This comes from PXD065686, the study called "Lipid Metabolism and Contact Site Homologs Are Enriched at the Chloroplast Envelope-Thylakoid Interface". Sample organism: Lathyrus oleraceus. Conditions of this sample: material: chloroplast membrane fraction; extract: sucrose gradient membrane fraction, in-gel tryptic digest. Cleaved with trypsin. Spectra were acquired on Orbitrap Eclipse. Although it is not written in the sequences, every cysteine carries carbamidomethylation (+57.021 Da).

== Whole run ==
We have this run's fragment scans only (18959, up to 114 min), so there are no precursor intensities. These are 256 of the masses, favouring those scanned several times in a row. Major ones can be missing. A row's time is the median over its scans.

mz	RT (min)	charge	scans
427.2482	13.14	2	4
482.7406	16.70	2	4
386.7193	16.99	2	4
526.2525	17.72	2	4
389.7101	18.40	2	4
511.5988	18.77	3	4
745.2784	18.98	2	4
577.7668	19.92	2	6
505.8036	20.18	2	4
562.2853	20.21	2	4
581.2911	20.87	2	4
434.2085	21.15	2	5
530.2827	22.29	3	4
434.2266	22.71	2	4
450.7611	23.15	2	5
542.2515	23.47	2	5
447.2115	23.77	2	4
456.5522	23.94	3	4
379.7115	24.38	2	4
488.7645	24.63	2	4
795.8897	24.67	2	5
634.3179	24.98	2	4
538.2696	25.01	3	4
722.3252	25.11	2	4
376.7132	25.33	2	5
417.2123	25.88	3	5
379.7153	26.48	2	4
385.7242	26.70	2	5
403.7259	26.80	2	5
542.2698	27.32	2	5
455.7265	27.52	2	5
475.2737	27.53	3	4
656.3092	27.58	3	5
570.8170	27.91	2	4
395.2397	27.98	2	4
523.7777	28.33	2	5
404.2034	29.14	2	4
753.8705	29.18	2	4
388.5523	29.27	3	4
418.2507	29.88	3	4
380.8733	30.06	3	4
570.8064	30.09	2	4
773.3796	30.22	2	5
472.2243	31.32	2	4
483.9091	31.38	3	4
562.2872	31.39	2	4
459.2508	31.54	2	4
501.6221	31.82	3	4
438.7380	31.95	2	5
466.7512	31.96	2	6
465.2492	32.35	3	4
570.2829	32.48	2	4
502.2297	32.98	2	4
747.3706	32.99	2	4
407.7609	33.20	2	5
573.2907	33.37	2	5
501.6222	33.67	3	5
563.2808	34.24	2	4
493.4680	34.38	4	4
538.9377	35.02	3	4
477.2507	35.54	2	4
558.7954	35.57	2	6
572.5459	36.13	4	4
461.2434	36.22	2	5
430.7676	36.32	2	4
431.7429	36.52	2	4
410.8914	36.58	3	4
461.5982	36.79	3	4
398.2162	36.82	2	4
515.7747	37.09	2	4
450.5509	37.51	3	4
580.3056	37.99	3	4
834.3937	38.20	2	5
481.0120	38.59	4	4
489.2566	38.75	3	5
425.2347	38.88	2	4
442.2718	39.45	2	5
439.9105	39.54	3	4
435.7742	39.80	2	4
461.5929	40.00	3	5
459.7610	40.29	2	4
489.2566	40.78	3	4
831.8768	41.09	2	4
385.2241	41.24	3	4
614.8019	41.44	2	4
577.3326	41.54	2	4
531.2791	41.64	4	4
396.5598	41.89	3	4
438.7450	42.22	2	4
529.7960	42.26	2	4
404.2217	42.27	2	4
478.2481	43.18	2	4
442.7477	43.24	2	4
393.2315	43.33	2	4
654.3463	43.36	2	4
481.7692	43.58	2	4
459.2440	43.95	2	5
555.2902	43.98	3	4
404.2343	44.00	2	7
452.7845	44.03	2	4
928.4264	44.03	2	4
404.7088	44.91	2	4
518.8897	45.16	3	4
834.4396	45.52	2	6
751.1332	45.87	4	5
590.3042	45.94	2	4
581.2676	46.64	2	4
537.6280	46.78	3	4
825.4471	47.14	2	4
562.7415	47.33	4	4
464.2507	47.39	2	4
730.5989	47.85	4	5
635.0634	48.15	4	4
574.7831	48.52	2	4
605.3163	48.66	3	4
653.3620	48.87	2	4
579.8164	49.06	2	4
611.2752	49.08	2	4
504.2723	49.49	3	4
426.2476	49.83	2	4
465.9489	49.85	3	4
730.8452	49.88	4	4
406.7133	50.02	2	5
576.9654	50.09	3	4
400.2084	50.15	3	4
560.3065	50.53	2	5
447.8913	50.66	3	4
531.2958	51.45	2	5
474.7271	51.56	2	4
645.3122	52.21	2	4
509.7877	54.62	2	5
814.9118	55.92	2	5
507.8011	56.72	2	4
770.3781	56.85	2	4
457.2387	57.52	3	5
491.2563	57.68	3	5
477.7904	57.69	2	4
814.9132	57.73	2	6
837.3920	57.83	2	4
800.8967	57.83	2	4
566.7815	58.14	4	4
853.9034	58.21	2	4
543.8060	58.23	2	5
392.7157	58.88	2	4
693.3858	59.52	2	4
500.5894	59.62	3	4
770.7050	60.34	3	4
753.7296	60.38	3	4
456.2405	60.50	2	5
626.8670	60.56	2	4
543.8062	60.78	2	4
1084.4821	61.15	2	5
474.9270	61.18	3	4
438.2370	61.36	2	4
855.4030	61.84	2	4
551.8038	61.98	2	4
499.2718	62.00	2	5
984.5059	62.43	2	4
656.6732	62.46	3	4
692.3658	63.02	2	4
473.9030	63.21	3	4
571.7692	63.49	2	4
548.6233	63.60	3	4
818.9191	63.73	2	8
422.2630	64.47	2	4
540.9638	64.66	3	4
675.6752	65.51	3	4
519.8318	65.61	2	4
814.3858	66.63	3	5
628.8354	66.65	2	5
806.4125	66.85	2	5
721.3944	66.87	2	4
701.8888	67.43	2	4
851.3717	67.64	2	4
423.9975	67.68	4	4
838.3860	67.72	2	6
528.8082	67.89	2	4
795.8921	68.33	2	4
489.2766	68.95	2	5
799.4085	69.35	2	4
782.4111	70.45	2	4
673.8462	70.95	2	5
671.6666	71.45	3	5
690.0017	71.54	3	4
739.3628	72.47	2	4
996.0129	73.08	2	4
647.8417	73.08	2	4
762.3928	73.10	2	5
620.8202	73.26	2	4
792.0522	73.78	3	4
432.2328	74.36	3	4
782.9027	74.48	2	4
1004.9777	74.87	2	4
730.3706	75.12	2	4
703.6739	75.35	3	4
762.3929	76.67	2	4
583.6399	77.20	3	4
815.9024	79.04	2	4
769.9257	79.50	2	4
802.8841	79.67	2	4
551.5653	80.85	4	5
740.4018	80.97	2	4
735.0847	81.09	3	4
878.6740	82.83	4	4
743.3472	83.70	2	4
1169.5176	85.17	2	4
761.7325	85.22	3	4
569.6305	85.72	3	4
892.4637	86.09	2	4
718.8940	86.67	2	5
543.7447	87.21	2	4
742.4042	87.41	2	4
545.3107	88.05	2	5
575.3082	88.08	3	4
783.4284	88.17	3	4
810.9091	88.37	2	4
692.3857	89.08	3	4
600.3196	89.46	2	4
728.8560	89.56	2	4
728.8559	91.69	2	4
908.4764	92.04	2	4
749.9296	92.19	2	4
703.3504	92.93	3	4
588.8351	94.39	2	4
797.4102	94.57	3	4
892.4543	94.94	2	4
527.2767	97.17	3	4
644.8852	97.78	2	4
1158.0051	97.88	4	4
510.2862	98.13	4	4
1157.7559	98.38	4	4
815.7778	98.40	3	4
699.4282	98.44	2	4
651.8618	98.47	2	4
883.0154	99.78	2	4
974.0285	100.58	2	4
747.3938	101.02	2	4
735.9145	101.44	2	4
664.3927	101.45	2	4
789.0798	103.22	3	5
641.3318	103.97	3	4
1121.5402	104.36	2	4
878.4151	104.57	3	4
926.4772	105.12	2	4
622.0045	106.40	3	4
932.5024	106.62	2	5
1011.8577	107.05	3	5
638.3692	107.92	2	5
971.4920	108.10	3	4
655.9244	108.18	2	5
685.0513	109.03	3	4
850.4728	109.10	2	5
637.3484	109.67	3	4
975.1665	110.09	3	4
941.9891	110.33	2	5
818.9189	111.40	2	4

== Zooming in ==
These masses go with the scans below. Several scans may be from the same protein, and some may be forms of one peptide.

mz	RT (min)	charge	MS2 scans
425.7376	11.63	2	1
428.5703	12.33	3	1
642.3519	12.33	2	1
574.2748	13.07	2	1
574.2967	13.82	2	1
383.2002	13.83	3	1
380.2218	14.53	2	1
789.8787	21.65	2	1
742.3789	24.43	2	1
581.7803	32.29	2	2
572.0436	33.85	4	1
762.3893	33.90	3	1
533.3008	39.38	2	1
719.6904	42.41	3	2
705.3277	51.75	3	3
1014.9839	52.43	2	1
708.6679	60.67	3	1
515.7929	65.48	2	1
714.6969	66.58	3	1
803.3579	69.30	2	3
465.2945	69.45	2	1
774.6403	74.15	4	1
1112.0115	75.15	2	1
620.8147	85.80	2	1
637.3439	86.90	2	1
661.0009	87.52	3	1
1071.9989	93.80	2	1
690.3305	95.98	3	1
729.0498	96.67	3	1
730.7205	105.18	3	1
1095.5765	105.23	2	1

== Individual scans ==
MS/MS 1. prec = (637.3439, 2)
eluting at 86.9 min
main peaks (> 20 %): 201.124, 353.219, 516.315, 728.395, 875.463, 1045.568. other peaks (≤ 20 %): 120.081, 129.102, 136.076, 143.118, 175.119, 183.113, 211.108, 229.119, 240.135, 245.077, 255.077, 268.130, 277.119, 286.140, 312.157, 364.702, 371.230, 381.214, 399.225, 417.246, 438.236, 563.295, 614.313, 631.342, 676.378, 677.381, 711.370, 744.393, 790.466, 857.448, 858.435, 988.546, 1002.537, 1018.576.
What each peak is: 175.119 y1; 417.246 y3; 516.315 y4; 631.342 y5; 728.395 y6; 364.702 y6(2+); 875.463 y7; 438.236 y7(2+); 988.546 y8; 1045.568 y9; 229.119 b2; 286.140 b3; 399.225 b4; 857.448 b8; 614.313 y5-NH3; 711.370 y6-NH3; 858.435 y7-NH3; 211.108 b2-H2O; 268.130 b3-H2O; 381.214 b4-H2O; 201.124 a2; 371.230 a4; 312.157 int. PDV; 120.081 imm F
Proposed peptides:
1. EVGIFPDVLER (0.99)
Source protein: Cyclin delta-3 (KIW84_031350, A0A9D4XSV8)

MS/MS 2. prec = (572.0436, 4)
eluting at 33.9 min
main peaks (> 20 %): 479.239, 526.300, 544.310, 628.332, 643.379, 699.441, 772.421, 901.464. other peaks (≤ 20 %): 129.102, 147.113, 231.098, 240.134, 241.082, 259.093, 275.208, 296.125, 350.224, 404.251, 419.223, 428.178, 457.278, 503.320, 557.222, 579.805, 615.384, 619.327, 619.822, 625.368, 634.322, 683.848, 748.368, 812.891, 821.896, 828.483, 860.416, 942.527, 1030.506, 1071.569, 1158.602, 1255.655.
What each peak is: 147.113 y1; 275.208 y2; 404.251 y3; 503.320 y4; 699.441 y6; 350.224 y6(2+); 828.483 y7; 942.527 y8; 1071.569 y9; 1158.602 y10; 579.805 y10(2+); 1255.655 y11; 628.332 y11(2+); 419.223 y11(3+); 821.896 y14(2+); 457.278 b5; 544.310 b6; 643.379 b7; 772.421 b8; 901.464 b9; 1030.506 b10; 129.102 y1-H2O; 619.327 y11-H2O(2+); 619.822 y11-NH3(2+); 683.848 y12-H2O(2+); 748.368 y13-H2O(2+); 812.891 y14-H2O(2+); 526.300 b6-H2O; 625.368 b7-H2O; 615.384 a7; 231.098 int. EE-CO; 241.082 int. EE-H2O; 259.093 int. EE; 428.178 int. PSEN; 557.222 int. PSENE
Proposed peptides:
1. KASLGSVEEEPSENEPVVEKK (0.99)
Source protein: Fructokinase-like 2 (KIW84_023860, A0A9D4YIK8)

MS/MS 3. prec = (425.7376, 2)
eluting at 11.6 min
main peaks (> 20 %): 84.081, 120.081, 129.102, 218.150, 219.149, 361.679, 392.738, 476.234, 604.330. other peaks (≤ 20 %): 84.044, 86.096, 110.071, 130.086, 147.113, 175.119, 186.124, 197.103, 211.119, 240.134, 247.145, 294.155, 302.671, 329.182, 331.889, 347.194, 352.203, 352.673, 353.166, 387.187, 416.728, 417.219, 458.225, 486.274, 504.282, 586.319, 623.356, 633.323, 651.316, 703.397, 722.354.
What each peak is: 147.113 y1; 218.150 y2; 347.194 y3; 476.234 y4; 604.330 y5; 302.671 y5(2+); 703.397 y6; 352.203 y6(2+); 247.145 b2; 504.282 b4; 633.323 b5; 129.102 y1-H2O; 130.086 y1-NH3; 329.182 y3-H2O; 458.225 y4-H2O; 586.319 y5-H2O; 294.155 y5-NH3(2+); 486.274 b4-H2O; 219.149 a2; 416.728 precursor-H2O(2+); 417.219 precursor-NH3(2+); 387.187 int. KEE; 84.044 imm E-H2O; 84.081 imm K-NH3; 120.081 imm F
Proposed peptides:
1. FVKEEAK (0.99)
Source protein: Transmembrane protein (KIW84_057884, A0A9D4X5Q5)

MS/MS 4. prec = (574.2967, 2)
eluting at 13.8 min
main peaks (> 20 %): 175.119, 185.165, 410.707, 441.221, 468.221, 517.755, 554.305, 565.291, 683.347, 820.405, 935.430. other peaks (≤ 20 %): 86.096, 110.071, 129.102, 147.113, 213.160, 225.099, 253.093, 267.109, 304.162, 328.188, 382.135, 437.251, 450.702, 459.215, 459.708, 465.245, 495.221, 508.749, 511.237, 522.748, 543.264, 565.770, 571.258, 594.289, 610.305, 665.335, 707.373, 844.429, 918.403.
What each peak is: 175.119 y1; 304.162 y2; 441.221 y3; 554.305 y4; 683.347 y5; 820.405 y6; 410.707 y6(2+); 935.430 y7; 468.221 y7(2+); 517.755 y8(2+); 213.160 b2; 328.188 b3; 465.245 b4; 594.289 b5; 707.373 b6; 844.429 b7; 665.335 y5-H2O; 918.403 y7-NH3; 459.215 y7-H2O(2+); 459.708 y7-NH3(2+); 508.749 y8-H2O(2+); 185.165 a2; 437.251 a4; 565.291 precursor-H2O(2+); 225.099 int. DH-CO; 253.093 int. DH; 267.109 int. HE; 382.135 int. DHE; 495.221 int. DHEL; 86.096 imm L/I; 110.071 imm H
Proposed peptides:
1. LVDHELHER (0.99)
Source protein: Fructokinase-like 2 (KIW84_023860, A0A9D4YIK8)

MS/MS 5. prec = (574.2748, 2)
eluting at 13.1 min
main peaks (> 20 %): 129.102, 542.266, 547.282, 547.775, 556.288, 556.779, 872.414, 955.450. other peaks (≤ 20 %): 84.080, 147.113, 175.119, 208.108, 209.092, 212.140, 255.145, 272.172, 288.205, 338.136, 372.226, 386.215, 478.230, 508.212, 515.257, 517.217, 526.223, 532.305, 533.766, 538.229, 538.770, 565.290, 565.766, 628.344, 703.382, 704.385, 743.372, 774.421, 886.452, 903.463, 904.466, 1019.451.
What each peak is: 175.119 y1; 272.172 y2; 386.215 y3; 515.257 y4; 628.344 y5; 743.372 y6; 872.414 y7; 1019.451 y8; 255.145 y2-NH3; 955.450 y8-CH4SO; 212.140 b2-CH4SO; 565.766 precursor-NH3(2+); 84.080 imm K-NH3
Proposed peptides:
1. KM[Oxidation]EDLENPR (0.99)
Source protein: Uncharacterized protein (KIW84_015369, A0A9D5BQC6)

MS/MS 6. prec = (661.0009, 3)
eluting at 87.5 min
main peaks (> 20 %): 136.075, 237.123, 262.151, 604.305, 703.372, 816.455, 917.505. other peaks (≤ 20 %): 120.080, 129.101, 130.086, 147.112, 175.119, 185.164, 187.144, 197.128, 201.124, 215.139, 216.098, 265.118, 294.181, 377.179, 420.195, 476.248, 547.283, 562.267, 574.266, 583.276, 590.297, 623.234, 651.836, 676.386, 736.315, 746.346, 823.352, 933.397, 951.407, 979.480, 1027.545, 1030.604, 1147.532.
What each peak is: 175.119 y1; 262.151 y2; 377.179 y3; 476.248 y4; 547.283 y5; 604.305 y6; 703.372 y7; 816.455 y8; 917.505 y9; 1030.604 y10; 265.118 b2; 623.234 b5; 736.315 b6; 823.352 b7; 951.407 b8; 933.397 b8-H2O; 1147.532 b10-H2O; 237.123 a2; 187.144 int. LT-CO; 197.128 int. LT-H2O; 201.124 int. LS; 215.139 int. LT; 216.098 int. SQ; 136.075 imm Y
Proposed peptides:
1. TYENDLSQLTLVGAVDSR (0.99)
Source protein: Uncharacterized protein (KIW84_015369, A0A9D5BQC6)

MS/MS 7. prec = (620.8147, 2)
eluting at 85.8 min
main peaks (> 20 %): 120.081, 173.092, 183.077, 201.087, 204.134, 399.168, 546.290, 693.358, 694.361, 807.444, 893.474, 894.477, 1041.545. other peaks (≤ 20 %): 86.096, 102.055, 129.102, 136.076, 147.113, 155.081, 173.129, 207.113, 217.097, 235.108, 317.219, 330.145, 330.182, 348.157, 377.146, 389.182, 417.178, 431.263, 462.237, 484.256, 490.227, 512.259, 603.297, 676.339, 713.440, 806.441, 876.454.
What each peak is: 147.113 y1; 204.134 y2; 317.219 y3; 431.263 y4; 546.290 y5; 693.358 y6; 806.441 y7; 893.474 y8; 201.087 b2; 348.157 b3; 129.102 y1-H2O; 876.454 y8-NH3; 512.259 y9-NH3(2+); 183.077 b2-H2O; 330.145 b3-H2O; 417.178 b4-H2O; 102.055 a1; 173.092 a2; 207.113 int. FS-CO; 217.097 int. FS-H2O; 235.108 int. FS; 377.146 int. FDN; 490.227 int. IFDN; 86.096 imm L/I; 120.081 imm F
Proposed peptides:
1. EAFSIFDNLGK (0.99)
Source protein: Uncharacterized protein (KIW84_010165, A0A9D4YJA7)

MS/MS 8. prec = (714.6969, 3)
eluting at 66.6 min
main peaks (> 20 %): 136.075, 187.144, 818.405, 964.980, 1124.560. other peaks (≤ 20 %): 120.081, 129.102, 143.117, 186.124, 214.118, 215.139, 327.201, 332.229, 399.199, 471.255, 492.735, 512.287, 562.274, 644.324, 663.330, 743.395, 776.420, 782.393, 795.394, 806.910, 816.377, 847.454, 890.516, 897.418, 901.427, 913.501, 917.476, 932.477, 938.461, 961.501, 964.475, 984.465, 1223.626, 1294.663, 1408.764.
What each peak is: 332.229 y3; 663.330 y6; 776.420 y7; 847.454 y8; 961.501 y9; 1124.560 y10; 1223.626 y11; 1294.663 y12; 964.475 y18(2+); 215.139 b2; 129.102 y1-H2O; 932.477 y18-CH4SO(2+); 187.144 a2; 186.124 int. GK; 136.075 imm Y; 964.980 y18(2+)+i
Proposed peptides:
1. TISTQGM[Oxidation]LAVYNALSEDGKK (0.90)
Source protein: Ketol-acid reductoisomerase, chloroplastic (PGAAIR, O82043)

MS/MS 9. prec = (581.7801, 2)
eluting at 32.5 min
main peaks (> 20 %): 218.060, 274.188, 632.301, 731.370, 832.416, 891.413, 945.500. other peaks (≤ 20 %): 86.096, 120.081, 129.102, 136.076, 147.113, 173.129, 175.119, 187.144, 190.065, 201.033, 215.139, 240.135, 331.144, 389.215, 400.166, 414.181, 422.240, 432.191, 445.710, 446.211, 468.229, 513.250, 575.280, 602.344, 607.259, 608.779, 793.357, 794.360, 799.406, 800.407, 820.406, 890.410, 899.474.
What each peak is: 175.119 y1; 274.188 y2; 389.215 y3; 575.280 y5; 632.301 y6; 731.370 y7; 832.416 y8; 945.500 y9; 218.060 b2; 331.144 b3; 432.191 b4; 414.181 b4-H2O; 513.250 b5-H2O; 190.065 a2; 187.144 int. IT-CO; 215.139 int. IT; 86.096 imm L/I
Proposed peptides:
1. GCITVGGEDVR (0.99)
Source protein: ABC transporter B member 28 (KIW84_013051, A0A9D5GX69)

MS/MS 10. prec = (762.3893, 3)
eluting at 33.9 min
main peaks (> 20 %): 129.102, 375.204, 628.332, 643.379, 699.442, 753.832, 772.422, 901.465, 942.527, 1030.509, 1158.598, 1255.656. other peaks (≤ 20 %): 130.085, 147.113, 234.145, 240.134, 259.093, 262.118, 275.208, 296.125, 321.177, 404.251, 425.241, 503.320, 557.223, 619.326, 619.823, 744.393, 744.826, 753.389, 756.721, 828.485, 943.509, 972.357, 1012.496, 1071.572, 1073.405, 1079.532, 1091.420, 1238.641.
Same neutral mass as scan 2, at another charge and at about the same time. Recurring here: that scan's y4, y6, y7, y8, y9, y10, y11 and y11(2+).
What each peak is: 147.113 y1; 275.208 y2; 404.251 y3; 503.320 y4; 699.442 y6; 828.485 y7; 942.527 y8; 1071.572 y9; 1158.598 y10; 1255.656 y11; 628.332 y11(2+); 643.379 b7; 772.422 b8; 901.465 b9; 1030.509 b10; 129.102 y1-H2O; 130.085 y1-NH3; 1238.641 y11-NH3; 619.326 y11-H2O(2+); 619.823 y11-NH3(2+); 1012.496 b10-H2O; 756.721 precursor-NH3(3+); 259.093 int. EE; 425.241 int. EPVV; 557.223 int. PSENE
Proposed peptides:
1. KASLGSVEEEPSENEPVVEKK (0.99)
Source protein: Fructokinase-like 2 (KIW84_023860, A0A9D4YIK8)

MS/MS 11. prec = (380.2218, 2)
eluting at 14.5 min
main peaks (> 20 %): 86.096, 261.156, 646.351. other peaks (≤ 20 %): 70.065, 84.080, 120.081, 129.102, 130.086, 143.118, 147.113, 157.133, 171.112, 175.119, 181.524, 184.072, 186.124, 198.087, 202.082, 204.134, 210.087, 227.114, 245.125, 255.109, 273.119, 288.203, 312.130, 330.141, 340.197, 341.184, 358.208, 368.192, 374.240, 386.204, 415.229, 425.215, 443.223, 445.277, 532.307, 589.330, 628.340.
What each peak is: 147.113 y1; 204.134 y2; 261.156 y3; 374.240 y4; 445.277 y5; 532.307 y6; 589.330 y7; 646.351 y8; 171.112 b2; 386.204 b5; 129.102 y1-H2O; 130.086 y1-NH3; 186.124 y2-H2O; 628.340 y8-H2O; 368.192 b5-H2O; 143.118 a2; 358.208 a5; 184.072 int. GGS-H2O; 202.082 int. GGS; 273.119 int. GGSA; 84.080 imm K-NH3; 86.096 imm L/I
Proposed peptides:
1. IGGSAIGGK (0.99)
Source protein: Urease accessory protein UreH-like transmembrane domain-containing protein (KIW84_074132, A0A9D5A014)

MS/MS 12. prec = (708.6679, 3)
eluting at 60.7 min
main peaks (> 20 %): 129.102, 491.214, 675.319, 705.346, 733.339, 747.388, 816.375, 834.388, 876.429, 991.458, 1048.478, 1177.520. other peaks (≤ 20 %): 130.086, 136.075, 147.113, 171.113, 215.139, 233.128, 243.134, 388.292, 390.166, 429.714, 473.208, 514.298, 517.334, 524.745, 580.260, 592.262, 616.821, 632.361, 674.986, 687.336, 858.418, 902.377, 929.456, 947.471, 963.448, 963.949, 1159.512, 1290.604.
What each peak is: 147.113 y1; 388.292 y3; 517.334 y4; 632.361 y5; 747.388 y6; 876.429 y7; 991.458 y8; 1048.478 y9; 524.745 y9(2+); 1177.520 y10; 1290.604 y11; 963.448 y16(2+); 674.986 y17(3+); 491.214 b4; 592.262 b5; 705.346 b6; 834.388 b7; 947.471 b8; 129.102 y1-H2O; 130.086 y1-NH3; 858.418 y7-H2O; 429.714 y7-H2O(2+); 1159.512 y10-H2O; 580.260 y10-H2O(2+); 473.208 b4-H2O; 687.336 b6-H2O; 816.375 b7-H2O; 929.456 b8-H2O; 171.113 a2; 215.139 int. TL; 243.134 int. LE; 390.166 int. PYE; 733.339 int. PYETLE; 136.075 imm Y; 675.319 y17(3+)+i; 963.949 y16(2+)+i
Proposed peptides:
1. TPYETLELEGDEDDEKIK (0.98)
Source protein: J domain-containing protein (KIW84_053951, A0A9D4WU31)

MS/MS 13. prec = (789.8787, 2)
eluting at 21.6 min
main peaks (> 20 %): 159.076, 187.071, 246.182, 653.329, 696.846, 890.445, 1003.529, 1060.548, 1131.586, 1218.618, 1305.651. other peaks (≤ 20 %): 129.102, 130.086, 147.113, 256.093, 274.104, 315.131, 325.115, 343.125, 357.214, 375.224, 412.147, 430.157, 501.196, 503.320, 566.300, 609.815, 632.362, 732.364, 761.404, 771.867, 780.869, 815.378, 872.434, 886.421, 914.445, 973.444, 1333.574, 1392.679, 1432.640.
What each peak is: 147.113 y1; 246.182 y2; 375.224 y3; 503.320 y4; 632.362 y5; 761.404 y6; 890.445 y7; 1003.529 y8; 1060.548 y9; 1131.586 y10; 566.300 y10(2+); 1218.618 y11; 609.815 y11(2+); 1305.651 y12; 653.329 y12(2+); 1392.679 y13; 696.846 y13(2+); 732.364 y14(2+); 187.071 b2; 274.104 b3; 1333.574 b13; 1432.640 b14; 129.102 y1-H2O; 130.086 y1-NH3; 357.214 y3-H2O; 872.434 y7-H2O; 256.093 b3-H2O; 343.125 b4-H2O; 430.157 b5-H2O; 501.196 b6-H2O; 159.076 a2; 780.869 precursor-H2O(2+)
Proposed peptides:
1. DASSSAGLEEEKEVK (0.99)
Source protein: Fructokinase-like 2 (KIW84_023860, A0A9D4YIK8)

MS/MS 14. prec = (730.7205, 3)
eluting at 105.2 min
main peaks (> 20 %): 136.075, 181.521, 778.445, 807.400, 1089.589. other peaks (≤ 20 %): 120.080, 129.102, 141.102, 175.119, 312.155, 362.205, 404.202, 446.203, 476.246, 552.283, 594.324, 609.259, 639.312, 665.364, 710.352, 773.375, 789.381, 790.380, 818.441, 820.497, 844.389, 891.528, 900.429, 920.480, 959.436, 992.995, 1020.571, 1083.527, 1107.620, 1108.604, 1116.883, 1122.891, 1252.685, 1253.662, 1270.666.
What each peak is: 362.205 y3; 476.246 y4; 639.312 y5; 710.352 y6; 807.400 y7; 404.202 y7(2+); 920.480 y8; 552.283 b6; 665.364 b7; 778.445 b8; 891.528 b9; 1020.571 b10; 1107.620 b11; 1270.666 b12; 129.102 y1-H2O; 789.381 y7-H2O; 790.380 y7-NH3; 1089.589 b11-H2O; 1253.662 b12-NH3; 141.102 a2; 446.203 int. PAYN; 594.324 int. PSPAQL; 136.075 imm Y
Proposed peptides:
1. APSPAQLILESYIPAYNTNK (0.99)
Source protein: Mitochondrial import inner membrane translocase subunit Tim21 (KIW84_063505, A0A9D4W7V0)

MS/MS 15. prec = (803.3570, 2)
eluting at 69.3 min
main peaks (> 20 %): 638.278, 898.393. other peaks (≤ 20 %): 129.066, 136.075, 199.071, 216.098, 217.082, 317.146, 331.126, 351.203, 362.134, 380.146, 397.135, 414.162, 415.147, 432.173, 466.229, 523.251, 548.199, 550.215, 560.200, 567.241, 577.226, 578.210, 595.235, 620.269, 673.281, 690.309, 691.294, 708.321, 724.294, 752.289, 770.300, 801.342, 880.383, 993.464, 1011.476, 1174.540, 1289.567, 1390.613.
What each peak is: 351.203 y3; 466.229 y4; 523.251 y5; 638.278 y6; 801.342 y7; 898.393 y8; 1011.476 y9; 1174.540 y10; 1289.567 y11; 1390.613 y12; 216.098 b2; 317.146 b3; 432.173 b4; 595.235 b5; 708.321 b6; 620.269 y6-H2O; 880.383 y8-H2O; 993.464 y9-H2O; 199.071 b2-NH3; 414.162 b4-H2O; 415.147 b4-NH3; 577.226 b5-H2O; 578.210 b5-NH3; 690.309 b6-H2O; 691.294 b6-NH3; 567.241 a5; 217.082 int. TD; 331.126 int. NTD; 362.134 int. TDY-H2O; 380.146 int. TDY; 548.199 int. PYN[Deamidated]GD; 136.075 imm Y
Proposed peptides:
1. TNTDYLPYN[Deamidated]GDGFK (0.99)
Source protein: Oxygen-evolving enhancer protein 2, chloroplastic (PSBP, P16059)

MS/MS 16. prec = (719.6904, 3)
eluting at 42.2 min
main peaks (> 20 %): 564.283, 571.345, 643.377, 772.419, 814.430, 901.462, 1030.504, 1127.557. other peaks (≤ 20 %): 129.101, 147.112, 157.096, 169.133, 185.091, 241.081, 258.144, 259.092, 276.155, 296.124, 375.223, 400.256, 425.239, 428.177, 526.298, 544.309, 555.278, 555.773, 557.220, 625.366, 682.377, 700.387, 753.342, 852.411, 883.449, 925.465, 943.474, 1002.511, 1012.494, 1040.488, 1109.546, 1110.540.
Against scan 2, the neutral mass is about 128.10 Da lighter. The peaks in common include scan 2's b6, b7, b8, b9, b10 and y1. Shifted by that mass: that scan's y3 to 276.155 (y2 here), y4 to 375.223 (y3 here), y6 to 571.345 (y5 here), y7 to 700.387 (y6 here), y8 to 814.430 (y7 here).
What each peak is: 147.112 y1; 276.155 y2; 375.223 y3; 571.345 y5; 700.387 y6; 814.430 y7; 943.474 y8; 400.256 b4; 544.309 b6; 643.377 b7; 772.419 b8; 901.462 b9; 1030.504 b10; 1127.557 b11; 564.283 b11(2+); 129.101 y1-H2O; 258.144 y2-H2O; 682.377 y6-H2O; 925.465 y8-H2O; 526.298 b6-H2O; 625.366 b7-H2O; 883.449 b9-H2O; 1012.494 b10-H2O; 1109.546 b11-H2O; 1110.540 b11-NH3; 555.278 b11-H2O(2+); 555.773 b11-NH3(2+); 1002.511 a10; 157.096 int. PS-CO; 185.091 int. PS; 241.081 int. EE-H2O; 259.092 int. EE; 425.239 int. EPVV; 428.177 int. PSEN; 557.220 int. PSENE
Proposed peptides:
1. KASLGSVEEEPSENEPVVEK (0.99)
Source protein: Fructokinase-like 2 (KIW84_023860, A0A9D4YIK8)

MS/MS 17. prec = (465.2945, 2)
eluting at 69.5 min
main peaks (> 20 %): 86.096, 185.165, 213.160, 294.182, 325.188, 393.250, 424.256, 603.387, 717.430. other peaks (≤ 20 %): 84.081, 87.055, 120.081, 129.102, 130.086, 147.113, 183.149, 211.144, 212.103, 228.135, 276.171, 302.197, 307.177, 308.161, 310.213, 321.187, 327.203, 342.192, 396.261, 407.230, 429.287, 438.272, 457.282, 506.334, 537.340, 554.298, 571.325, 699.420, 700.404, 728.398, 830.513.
What each peak is: 147.113 y1; 294.182 y2; 393.250 y3; 506.334 y4; 603.387 y5; 302.197 y5(2+); 717.430 y6; 830.513 y7; 213.160 b2; 327.203 b3; 424.256 b4; 537.340 b5; 129.102 y1-H2O; 130.086 y1-NH3; 276.171 y2-H2O; 700.404 y6-NH3; 407.230 b4-NH3; 185.165 a2; 396.261 a4; 183.149 int. PL-CO; 211.144 int. PL; 212.103 int. NP; 228.135 int. LN; 310.213 int. PLV; 325.188 int. LNP; 438.272 int. LNPL; 457.282 int. PLVF; 84.081 imm K-NH3; 86.096 imm L/I; 87.055 imm N; 120.081 imm F
Proposed peptides:
1. VLNPLVFK (0.99)
Source protein: Protein RETICULATA-RELATED 3 (KIW84_033874, A0A9D4XWY1)

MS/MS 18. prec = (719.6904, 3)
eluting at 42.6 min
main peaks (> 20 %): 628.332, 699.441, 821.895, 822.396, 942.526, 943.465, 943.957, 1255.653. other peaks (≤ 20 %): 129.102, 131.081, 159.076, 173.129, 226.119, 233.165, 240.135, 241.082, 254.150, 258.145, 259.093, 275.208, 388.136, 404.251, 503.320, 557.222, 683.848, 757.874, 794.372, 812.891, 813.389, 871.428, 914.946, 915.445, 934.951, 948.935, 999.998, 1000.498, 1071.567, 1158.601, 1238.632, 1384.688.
Against scan 2, the neutral mass is about 128.10 Da lighter. The peaks in common include scan 2's y4, y6, y8, y9, y10, y11, y11(2+) and y14(2+).
What each peak is: 275.208 y2; 404.251 y3; 503.320 y4; 699.441 y6; 942.526 y8; 1071.567 y9; 1158.601 y10; 1255.653 y11; 628.332 y11(2+); 1384.688 y12; 821.895 y14(2+); 871.428 y15(2+); 914.946 y16(2+); 943.465 y17(2+); 999.998 y18(2+); 159.076 b2; 129.102 y1-H2O; 1238.632 y11-NH3; 683.848 y12-H2O(2+); 812.891 y14-H2O(2+); 813.389 y14-NH3(2+); 934.951 y17-NH3(2+); 254.150 b3-H2O; 131.081 a2; 240.135 int. EK-H2O; 241.082 int. EE-H2O; 258.145 int. EK; 259.093 int. EE; 388.136 int. EEE; 557.222 int. PSENE; 822.396 y14(2+)+i; 915.445 y16(2+)+i; 1000.498 y18(2+)+i
Proposed peptides:
1. ASLGSVEEEPSENEPVVEKK (0.99)
Source protein: Fructokinase-like 2 (KIW84_023860, A0A9D4YIK8)

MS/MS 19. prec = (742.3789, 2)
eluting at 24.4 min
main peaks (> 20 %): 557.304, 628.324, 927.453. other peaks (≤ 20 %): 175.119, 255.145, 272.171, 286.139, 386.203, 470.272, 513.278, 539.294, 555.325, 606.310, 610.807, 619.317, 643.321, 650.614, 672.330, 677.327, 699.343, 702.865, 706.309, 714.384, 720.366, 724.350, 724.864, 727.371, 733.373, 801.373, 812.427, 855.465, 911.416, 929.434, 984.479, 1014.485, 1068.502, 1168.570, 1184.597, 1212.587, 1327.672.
What each peak is: 175.119 y1; 272.171 y2; 470.272 y4; 557.304 y5; 672.330 y6; 801.373 y7; 929.434 y8; 628.324 y11(2+); 286.139 b3; 555.325 b5; 812.427 b7; 927.453 b8; 1014.485 b9; 1212.587 b11; 255.145 y2-NH3; 539.294 y5-H2O; 911.416 y8-H2O; 1068.502 y9-NH3; 619.317 y11-H2O(2+); 677.327 y12-NH3(2+); 1184.597 a11; 733.373 precursor-H2O(2+)
Proposed peptides:
1. LDGLRQEDSPTPR (0.99)
Source protein: ABC transporter B member 28 (KIW84_013051, A0A9D5GX69)

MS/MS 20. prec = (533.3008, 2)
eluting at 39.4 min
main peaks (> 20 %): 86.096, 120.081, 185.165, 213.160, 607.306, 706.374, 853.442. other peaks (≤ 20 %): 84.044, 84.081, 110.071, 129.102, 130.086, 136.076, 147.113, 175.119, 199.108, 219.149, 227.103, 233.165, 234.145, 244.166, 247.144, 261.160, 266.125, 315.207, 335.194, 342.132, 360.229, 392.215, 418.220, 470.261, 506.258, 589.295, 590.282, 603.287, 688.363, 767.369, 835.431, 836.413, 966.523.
What each peak is: 147.113 y1; 234.145 y2; 335.194 y3; 392.215 y4; 506.258 y5; 607.306 y6; 706.374 y7; 853.442 y8; 966.523 y9; 213.160 b2; 360.229 b3; 129.102 y1-H2O; 130.086 y1-NH3; 589.295 y6-H2O; 590.282 y6-NH3; 688.363 y7-H2O; 835.431 y8-H2O; 836.413 y8-NH3; 418.220 y8-H2O(2+); 185.165 a2; 219.149 int. FV-CO; 233.165 int. LF-CO; 247.144 int. FV; 261.160 int. LF; 84.081 imm K-NH3; 86.096 imm L/I; 120.081 imm F
Proposed peptides:
1. VLFVTNGTSK (0.99)
Source protein: Fructokinase-like 2 (KIW84_023860, A0A9D4YIK8)

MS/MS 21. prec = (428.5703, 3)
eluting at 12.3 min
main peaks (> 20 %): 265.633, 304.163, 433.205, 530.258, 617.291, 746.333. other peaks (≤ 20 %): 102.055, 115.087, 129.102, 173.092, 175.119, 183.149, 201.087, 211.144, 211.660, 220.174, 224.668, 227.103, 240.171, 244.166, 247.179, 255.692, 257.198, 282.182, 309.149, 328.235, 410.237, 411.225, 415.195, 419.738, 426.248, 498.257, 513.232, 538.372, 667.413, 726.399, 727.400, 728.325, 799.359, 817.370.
What each peak is: 175.119 y1; 304.163 y2; 433.205 y3; 530.258 y4; 265.633 y4(2+); 617.291 y5; 309.149 y5(2+); 746.333 y6; 817.370 y7; 257.198 b2; 129.102 b2(2+); 538.372 b5; 667.413 b6; 415.195 y3-H2O; 513.232 y4-NH3; 728.325 y6-H2O; 799.359 y7-H2O; 240.171 b2-NH3; 173.092 int. AE-CO; 183.149 int. PI-CO; 201.087 int. AE; 211.144 int. PI; 227.103 int. PE; 282.182 int. PIA; 411.225 int. PIAE; 498.257 int. PIAES; 102.055 imm E
Proposed peptides:
1. KKPIAESPEER (0.99)
Source protein: Fructokinase-like 2 (KIW84_023860, A0A9D4YIK8)

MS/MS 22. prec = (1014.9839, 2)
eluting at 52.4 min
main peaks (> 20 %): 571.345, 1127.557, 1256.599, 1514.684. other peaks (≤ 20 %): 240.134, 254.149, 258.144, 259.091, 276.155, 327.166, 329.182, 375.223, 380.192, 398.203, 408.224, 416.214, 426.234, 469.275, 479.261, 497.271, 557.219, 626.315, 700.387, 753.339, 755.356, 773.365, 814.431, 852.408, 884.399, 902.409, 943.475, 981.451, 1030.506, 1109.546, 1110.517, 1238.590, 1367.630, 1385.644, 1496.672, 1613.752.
Compared with scan 16, the neutral mass is about 128.10 Da lighter. The peaks in common include that scan's y2, y3, y5, y6, y7 and y8. Shifted by that mass: that scan's b6 to 416.214 (b5 here), b9 to 773.365 (b8 here), b10 to 902.409 (b9 here).
What each peak is: 276.155 y2; 375.223 y3; 571.345 y5; 700.387 y6; 814.431 y7; 943.475 y8; 1030.506 y9; 1127.557 y10; 1256.599 y11; 1385.644 y12; 1514.684 y13; 1613.752 y14; 329.182 b4; 416.214 b5; 773.365 b8; 902.409 b9; 258.144 y2-H2O; 1109.546 y10-H2O; 1238.590 y11-H2O; 1367.630 y12-H2O; 1496.672 y13-H2O; 254.149 b3-H2O; 398.203 b5-H2O; 497.271 b6-H2O; 626.315 b7-H2O; 755.356 b8-H2O; 884.399 b9-H2O; 981.451 b10-H2O; 259.091 int. EE; 557.219 int. PSENE
Proposed peptides:
1. ASLGSVEEEPSENEPVVEK (0.99)
Source protein: Fructokinase-like 2 (KIW84_023860, A0A9D4YIK8)

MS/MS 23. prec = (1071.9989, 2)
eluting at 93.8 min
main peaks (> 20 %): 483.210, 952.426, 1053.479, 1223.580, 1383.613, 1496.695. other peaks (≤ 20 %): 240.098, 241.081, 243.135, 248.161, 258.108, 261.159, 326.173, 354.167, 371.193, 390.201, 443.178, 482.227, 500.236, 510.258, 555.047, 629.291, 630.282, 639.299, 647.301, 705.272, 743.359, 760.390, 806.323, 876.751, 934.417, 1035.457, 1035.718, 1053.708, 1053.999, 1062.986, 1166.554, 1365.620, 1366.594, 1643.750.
What each peak is: 248.161 y2; 510.258 y4; 639.299 y5; 952.426 y8; 1053.479 y9; 1166.554 y10; 1223.580 y11; 1383.613 y12; 1496.695 y13; 1643.750 y14; 258.108 b2; 371.193 b3; 500.236 b4; 647.301 b5; 760.390 b6; 934.417 y8-H2O; 1035.457 y9-H2O; 1366.594 y12-NH3; 240.098 b2-H2O; 241.081 b2-NH3; 354.167 b3-NH3; 482.227 b4-H2O; 483.210 b4-NH3; 629.291 b5-H2O; 630.282 b5-NH3; 743.359 b6-NH3; 1062.986 precursor-H2O(2+); 243.135 int. EL; 261.159 int. FL; 390.201 int. LEF; 443.178 int. PSEE; 705.272 int. PSEEFD
Proposed peptides:
1. QELEFLCGITPSEEFDTK (0.99)
Source protein: Fructokinase-like 2 (KIW84_023860, A0A9D4YIK8)

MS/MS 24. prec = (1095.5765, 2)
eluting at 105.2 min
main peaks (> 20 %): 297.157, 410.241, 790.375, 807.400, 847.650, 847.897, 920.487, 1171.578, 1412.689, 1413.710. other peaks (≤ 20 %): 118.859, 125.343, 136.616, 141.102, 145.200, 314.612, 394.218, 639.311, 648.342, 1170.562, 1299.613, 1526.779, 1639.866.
The same neutral mass as scan 14, in a different charge state and at about the same time. Shared peaks include that scan's y5, y7 and y8.
What each peak is: 639.311 y5; 807.400 y7; 920.487 y8; 1170.562 y10; 1299.613 y11; 1412.689 y12; 790.375 y7-NH3; 648.342 b7-NH3; 141.102 a2; 297.157 int. PAQ; 410.241 int. PAQL
Proposed peptides:
1. APSPAQLILESYIPAYNTNK (0.90)
Source protein: Mitochondrial import inner membrane translocase subunit Tim21 (KIW84_063505, A0A9D4W7V0)

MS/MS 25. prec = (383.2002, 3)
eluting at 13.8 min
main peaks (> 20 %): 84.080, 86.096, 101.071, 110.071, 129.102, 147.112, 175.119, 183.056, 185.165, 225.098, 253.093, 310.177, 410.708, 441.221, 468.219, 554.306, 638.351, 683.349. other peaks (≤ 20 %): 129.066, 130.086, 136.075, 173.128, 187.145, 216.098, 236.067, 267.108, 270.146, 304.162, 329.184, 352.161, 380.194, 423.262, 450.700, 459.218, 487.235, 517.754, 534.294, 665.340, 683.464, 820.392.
Same neutral mass as scan 4, in a different charge state and at about the same time. The peaks in common include that scan's y1, y2, y3, y4, y5, y6(2+), y7(2+) and y8(2+).
What each peak is: 175.119 y1; 304.162 y2; 441.221 y3; 554.306 y4; 683.349 y5; 410.708 y6(2+); 468.219 y7(2+); 517.754 y8(2+); 665.340 y5-H2O; 459.218 y7-H2O(2+); 310.177 b3-H2O; 185.165 a2; 225.098 int. DH-CO; 253.093 int. DH; 267.108 int. HE; 352.161 int. VDH; 380.194 int. HEL; 86.096 imm L/I; 110.071 imm H
Proposed peptides:
1. LVDHELHER (0.99)
Source protein: Fructokinase-like 2 (KIW84_023860, A0A9D4YIK8)

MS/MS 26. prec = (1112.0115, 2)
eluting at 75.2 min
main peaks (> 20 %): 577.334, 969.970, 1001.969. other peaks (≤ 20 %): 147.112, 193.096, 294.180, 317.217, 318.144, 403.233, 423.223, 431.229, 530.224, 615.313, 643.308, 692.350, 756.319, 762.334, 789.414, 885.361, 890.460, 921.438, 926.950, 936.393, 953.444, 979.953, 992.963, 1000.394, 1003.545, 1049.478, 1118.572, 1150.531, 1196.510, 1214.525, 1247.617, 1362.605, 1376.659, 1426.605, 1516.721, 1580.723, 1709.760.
What each peak is: 147.112 y1; 317.217 y3; 577.334 y5; 789.414 y7; 890.460 y8; 1003.545 y9; 1118.572 y10; 1247.617 y11; 1376.659 y12; 1580.723 y14; 1709.760 y15; 953.444 y17(2+); 1001.969 y18(2+); 318.144 b3; 643.308 b6; 1516.721 y14-CH4SO; 921.438 y17-CH4SO(2+); 969.970 y18-CH4SO(2+); 992.963 y18-H2O(2+); 193.096 a2; 615.313 a6; 294.180 int. PPV; 423.223 int. PPVE; 431.229 int. PYGI; 530.224 int. PVEGM[Oxidation]
Proposed peptides:
1. GYPPVEGM[Oxidation]EEDITPDPYGIK (0.99)
Source protein: Fructokinase-like 2 (KIW84_023860, A0A9D4YIK8)

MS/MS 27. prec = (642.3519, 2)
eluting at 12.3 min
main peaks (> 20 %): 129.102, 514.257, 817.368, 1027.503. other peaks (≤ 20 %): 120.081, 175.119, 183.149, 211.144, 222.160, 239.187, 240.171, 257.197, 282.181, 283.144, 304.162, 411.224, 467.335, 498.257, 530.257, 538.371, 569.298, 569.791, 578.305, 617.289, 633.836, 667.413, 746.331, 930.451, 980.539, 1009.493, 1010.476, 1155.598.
The same neutral mass as scan 21, at another charge and at about the same time. Recurring here: scan 21's b5, b6, y1, y2, y4, y5, y6 and y7.
What each peak is: 175.119 y1; 304.162 y2; 530.257 y4; 617.289 y5; 746.331 y6; 817.368 y7; 930.451 y8; 1027.503 y9; 514.257 y9(2+); 1155.598 y10; 578.305 y10(2+); 257.197 b2; 467.335 b4; 538.371 b5; 667.413 b6; 980.539 b9; 1009.493 y9-H2O; 1010.476 y9-NH3; 569.298 y10-H2O(2+); 569.791 y10-NH3(2+); 239.187 b2-H2O; 240.171 b2-NH3; 633.836 precursor-NH3(2+); 183.149 int. PI-CO; 211.144 int. PI; 282.181 int. PIA; 411.224 int. PIAE; 498.257 int. PIAES
Proposed peptides:
1. KKPIAESPEER (0.99)
Source protein: Fructokinase-like 2 (KIW84_023860, A0A9D4YIK8)

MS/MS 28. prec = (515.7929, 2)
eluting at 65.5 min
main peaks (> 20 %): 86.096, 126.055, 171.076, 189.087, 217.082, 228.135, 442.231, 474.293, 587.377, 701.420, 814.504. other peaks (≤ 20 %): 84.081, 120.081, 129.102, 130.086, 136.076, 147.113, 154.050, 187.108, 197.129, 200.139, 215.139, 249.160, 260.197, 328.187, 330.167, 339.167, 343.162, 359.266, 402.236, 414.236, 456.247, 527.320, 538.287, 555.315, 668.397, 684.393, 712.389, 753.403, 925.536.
What each peak is: 147.113 y1; 260.197 y2; 359.266 y3; 474.293 y4; 587.377 y5; 701.420 y6; 814.504 y7; 217.082 b2; 330.167 b3; 129.102 y1-H2O; 130.086 y1-NH3; 684.393 y6-NH3; 925.536 y8-H2O; 189.087 a2; 200.139 int. IN-CO; 228.135 int. IN; 328.187 int. IDV; 343.162 int. NID; 442.231 int. NIDV; 456.247 int. INID; 84.081 imm K-NH3; 86.096 imm L/I
Proposed peptides:
1. SEINIDVLK (0.99)
Source protein: Fructokinase-like 2 (KIW84_023860, A0A9D4YIK8)

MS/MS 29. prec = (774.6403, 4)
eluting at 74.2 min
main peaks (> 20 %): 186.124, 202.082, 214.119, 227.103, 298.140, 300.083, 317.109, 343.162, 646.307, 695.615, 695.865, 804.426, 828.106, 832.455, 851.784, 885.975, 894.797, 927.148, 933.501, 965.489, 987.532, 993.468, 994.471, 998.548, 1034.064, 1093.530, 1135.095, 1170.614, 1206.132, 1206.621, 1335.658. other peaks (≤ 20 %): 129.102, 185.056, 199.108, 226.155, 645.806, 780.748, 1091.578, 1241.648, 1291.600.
What each peak is: 987.532 y9; 885.975 y16(2+); 998.548 y18(2+); 1034.064 y19(2+); 1091.578 y20(2+); 1135.095 y21(2+); 1170.614 y22(2+); 780.748 y22(3+); 1206.132 y23(2+); 804.426 y23(3+); 1241.648 y24(2+); 828.106 y24(3+); 851.784 y25(3+); 894.797 y26(3+); 927.148 y27(3+); 695.615 y27(4+); 965.489 y28(3+); 202.082 b2; 317.109 b3; 129.102 y1-H2O; 185.056 b2-NH3; 300.083 b3-NH3; 199.108 int. PT; 214.119 int. AAA; 226.155 int. PK; 227.103 int. PE; 298.140 int. PEA; 343.162 int. EAAA; 695.865 y27(4+)+i
Proposed peptides:
1. SNDPEAAAASDAPKPTSQELKDEIIEVAAK (0.90)
Source protein: Magnesium-chelatase subunit ChlD, chloroplastic (CHLD, O22437)

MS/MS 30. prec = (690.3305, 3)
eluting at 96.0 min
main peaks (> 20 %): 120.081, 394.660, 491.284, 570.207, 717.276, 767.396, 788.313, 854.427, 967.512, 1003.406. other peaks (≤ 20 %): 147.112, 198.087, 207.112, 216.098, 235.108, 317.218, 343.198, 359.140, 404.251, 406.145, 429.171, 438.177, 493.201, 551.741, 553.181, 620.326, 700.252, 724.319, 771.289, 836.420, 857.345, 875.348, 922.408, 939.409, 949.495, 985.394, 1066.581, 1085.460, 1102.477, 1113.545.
What each peak is: 147.112 y1; 317.218 y3; 404.251 y4; 491.284 y5; 620.326 y6; 767.396 y7; 854.427 y8; 967.512 y9; 1066.581 y10; 570.207 b4; 717.276 b5; 788.313 b6; 875.348 b7; 1003.406 b8; 1102.477 b9; 836.420 y8-H2O; 949.495 y9-H2O; 406.145 b3-NH3; 553.181 b4-NH3; 700.252 b5-NH3; 724.319 b6-CH4SO; 771.289 b6-NH3; 939.409 b8-CH4SO; 985.394 b8-H2O; 198.087 int. SQ-H2O; 207.112 int. SF-CO; 216.098 int. SQ; 235.108 int. SF; 120.081 imm F
Proposed peptides:
1. QM[Oxidation]FM[Oxidation]FASQVLSFESSGIK (0.99)
Source protein: ABC transporter B member 28 (KIW84_013051, A0A9D5GX69)

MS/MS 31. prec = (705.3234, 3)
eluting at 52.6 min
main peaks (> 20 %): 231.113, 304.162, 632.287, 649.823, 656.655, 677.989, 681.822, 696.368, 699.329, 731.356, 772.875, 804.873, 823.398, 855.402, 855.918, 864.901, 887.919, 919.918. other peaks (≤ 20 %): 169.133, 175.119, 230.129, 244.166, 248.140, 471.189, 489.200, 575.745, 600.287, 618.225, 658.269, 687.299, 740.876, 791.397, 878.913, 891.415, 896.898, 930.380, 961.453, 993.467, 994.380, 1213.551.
What each peak is: 175.119 y1; 304.162 y2; 994.380 y8; 575.745 y9(2+); 632.287 y10(2+); 681.822 y11(2+); 731.356 y12(2+); 804.873 y13(2+); 855.402 y14(2+); 919.918 y15(2+); 930.380 y8-CH4SO; 600.287 y10-CH4SO(2+); 649.823 y11-CH4SO(2+); 772.875 y13-CH4SO(2+); 823.398 y14-CH4SO(2+); 887.919 y15-CH4SO(2+); 489.200 b4-NH3; 896.898 b15-H2O(2+); 248.140 a2
Proposed peptides:
1. QFETM[Oxidation]VVLRPDM[Oxidation]SEDER (0.99)
Source protein: 40S ribosomal protein S6 (KIW84_070690, A0A9D4ZS65)

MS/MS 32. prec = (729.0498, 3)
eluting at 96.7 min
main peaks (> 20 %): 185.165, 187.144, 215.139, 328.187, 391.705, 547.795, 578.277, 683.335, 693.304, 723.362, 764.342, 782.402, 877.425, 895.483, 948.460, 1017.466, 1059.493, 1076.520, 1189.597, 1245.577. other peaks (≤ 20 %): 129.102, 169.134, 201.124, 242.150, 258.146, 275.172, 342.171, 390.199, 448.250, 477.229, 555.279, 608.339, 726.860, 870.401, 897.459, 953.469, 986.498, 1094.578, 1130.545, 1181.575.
What each peak is: 275.172 y2; 390.199 y3; 477.229 y4; 578.277 y5; 693.304 y6; 764.342 y7; 877.425 y8; 948.460 y9; 1076.520 y10; 1189.597 y11; 215.139 b2; 897.459 b8; 129.102 y1-H2O; 258.146 y2-NH3; 1059.493 y10-NH3; 187.144 a2; 201.124 int. VT; 242.150 int. LQ; 555.279 int. PVTEQ; 683.335 int. PVTEQQ
Proposed peptides:
1. TIPVTEQQVLQAIADTSDQK (0.99)
Source protein: Uncharacterized protein (KIW84_015369, A0A9D5BQC6)

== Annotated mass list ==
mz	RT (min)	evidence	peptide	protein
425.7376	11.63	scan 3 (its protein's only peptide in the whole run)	FVKEEAK	Transmembrane protein (A0A9D4X5Q5) (rests on one peptide)
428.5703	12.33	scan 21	KKPIAESPEER	Fructokinase-like 2 (A0A9D4YIK8)
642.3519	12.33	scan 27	KKPIAESPEER	Fructokinase-like 2 (A0A9D4YIK8)
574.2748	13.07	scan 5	KM[Oxidation]EDLENPR	Uncharacterized protein (A0A9D5BQC6)
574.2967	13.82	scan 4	LVDHELHER	Fructokinase-like 2 (A0A9D4YIK8)
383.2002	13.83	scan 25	LVDHELHER	Fructokinase-like 2 (A0A9D4YIK8)
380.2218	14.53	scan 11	IGGSAIGGK	Urease accessory protein UreH-like transmembrane domain-containing protein (A0A9D5A014)
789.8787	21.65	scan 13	DASSSAGLEEEKEVK	Fructokinase-like 2 (A0A9D4YIK8)
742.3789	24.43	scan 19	LDGLRQEDSPTPR	ABC transporter B member 28 (A0A9D5GX69)
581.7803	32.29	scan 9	GCITVGGEDVR	ABC transporter B member 28 (A0A9D5GX69)
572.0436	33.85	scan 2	KASLGSVEEEPSENEPVVEKK	Fructokinase-like 2 (A0A9D4YIK8)
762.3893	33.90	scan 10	KASLGSVEEEPSENEPVVEKK	Fructokinase-like 2 (A0A9D4YIK8)
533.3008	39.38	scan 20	VLFVTNGTSK	Fructokinase-like 2 (A0A9D4YIK8)
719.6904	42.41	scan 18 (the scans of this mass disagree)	ASLGSVEEEPSENEPVVEKK	Fructokinase-like 2 (A0A9D4YIK8)
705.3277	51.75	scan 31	QFETM[Oxidation]VVLRPDM[Oxidation]SEDER	40S ribosomal protein S6 (A0A9D4ZS65)
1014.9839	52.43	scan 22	ASLGSVEEEPSENEPVVEK	Fructokinase-like 2 (A0A9D4YIK8)
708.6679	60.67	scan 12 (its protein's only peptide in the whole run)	TPYETLELEGDEDDEKIK	J domain-containing protein (A0A9D4WU31) (rests on one peptide)
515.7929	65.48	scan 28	SEINIDVLK	Fructokinase-like 2 (A0A9D4YIK8)
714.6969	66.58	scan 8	TISTQGM[Oxidation]LAVYNALSEDGKK	PGAAIR
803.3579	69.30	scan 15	TNTDYLPYN[Deamidated]GDGFK	PSBP
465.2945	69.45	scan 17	VLNPLVFK	Protein RETICULATA-RELATED 3 (A0A9D4XWY1)
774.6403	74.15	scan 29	SNDPEAAAASDAPKPTSQELKDEIIEVAAK	CHLD
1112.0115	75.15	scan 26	GYPPVEGM[Oxidation]EEDITPDPYGIK	Fructokinase-like 2 (A0A9D4YIK8)
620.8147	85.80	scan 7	EAFSIFDNLGK	Uncharacterized protein (A0A9D4YJA7)
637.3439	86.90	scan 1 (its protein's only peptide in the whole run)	EVGIFPDVLER	Cyclin delta-3 (A0A9D4XSV8) (rests on one peptide)
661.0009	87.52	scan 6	TYENDLSQLTLVGAVDSR	Uncharacterized protein (A0A9D5BQC6)
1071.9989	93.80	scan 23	QELEFLCGITPSEEFDTK	Fructokinase-like 2 (A0A9D4YIK8)
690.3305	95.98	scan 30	QM[Oxidation]FM[Oxidation]FASQVLSFESSGIK	ABC transporter B member 28 (A0A9D5GX69)
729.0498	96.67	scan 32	TIPVTEQQVLQAIADTSDQK	Uncharacterized protein (A0A9D5BQC6)
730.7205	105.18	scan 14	APSPAQLILESYIPAYNTNK	Mitochondrial import inner membrane translocase subunit Tim21 (A0A9D4W7V0)
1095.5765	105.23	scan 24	APSPAQLILESYIPAYNTNK	Mitochondrial import inner membrane translocase subunit Tim21 (A0A9D4W7V0)

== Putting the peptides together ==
- Scans 2, 4, 10, 13, 16, 18, 20, 21, 22, 23, 25, 26, 27 and 28: 11 peptides of Fructokinase-like 2 (KIW84_023860, A0A9D4YIK8). These scans cover residues 49-69, 90-100, 134-148, 237-245, 343-351, 422-439, 464-473 and 551-570 of its 590 residues.
- Scans 5, 6 and 32: 3 peptides of Uncharacterized protein (KIW84_015369, A0A9D5BQC6). These scans cover residues 50-69, 76-93 and 197-205 of its 614 residues.
- Scans 9, 19 and 30: 3 peptides of ABC transporter B member 28 (KIW84_013051, A0A9D5GX69). These scans cover residues 81-93, 311-328 and 529-539 of its 716 residues.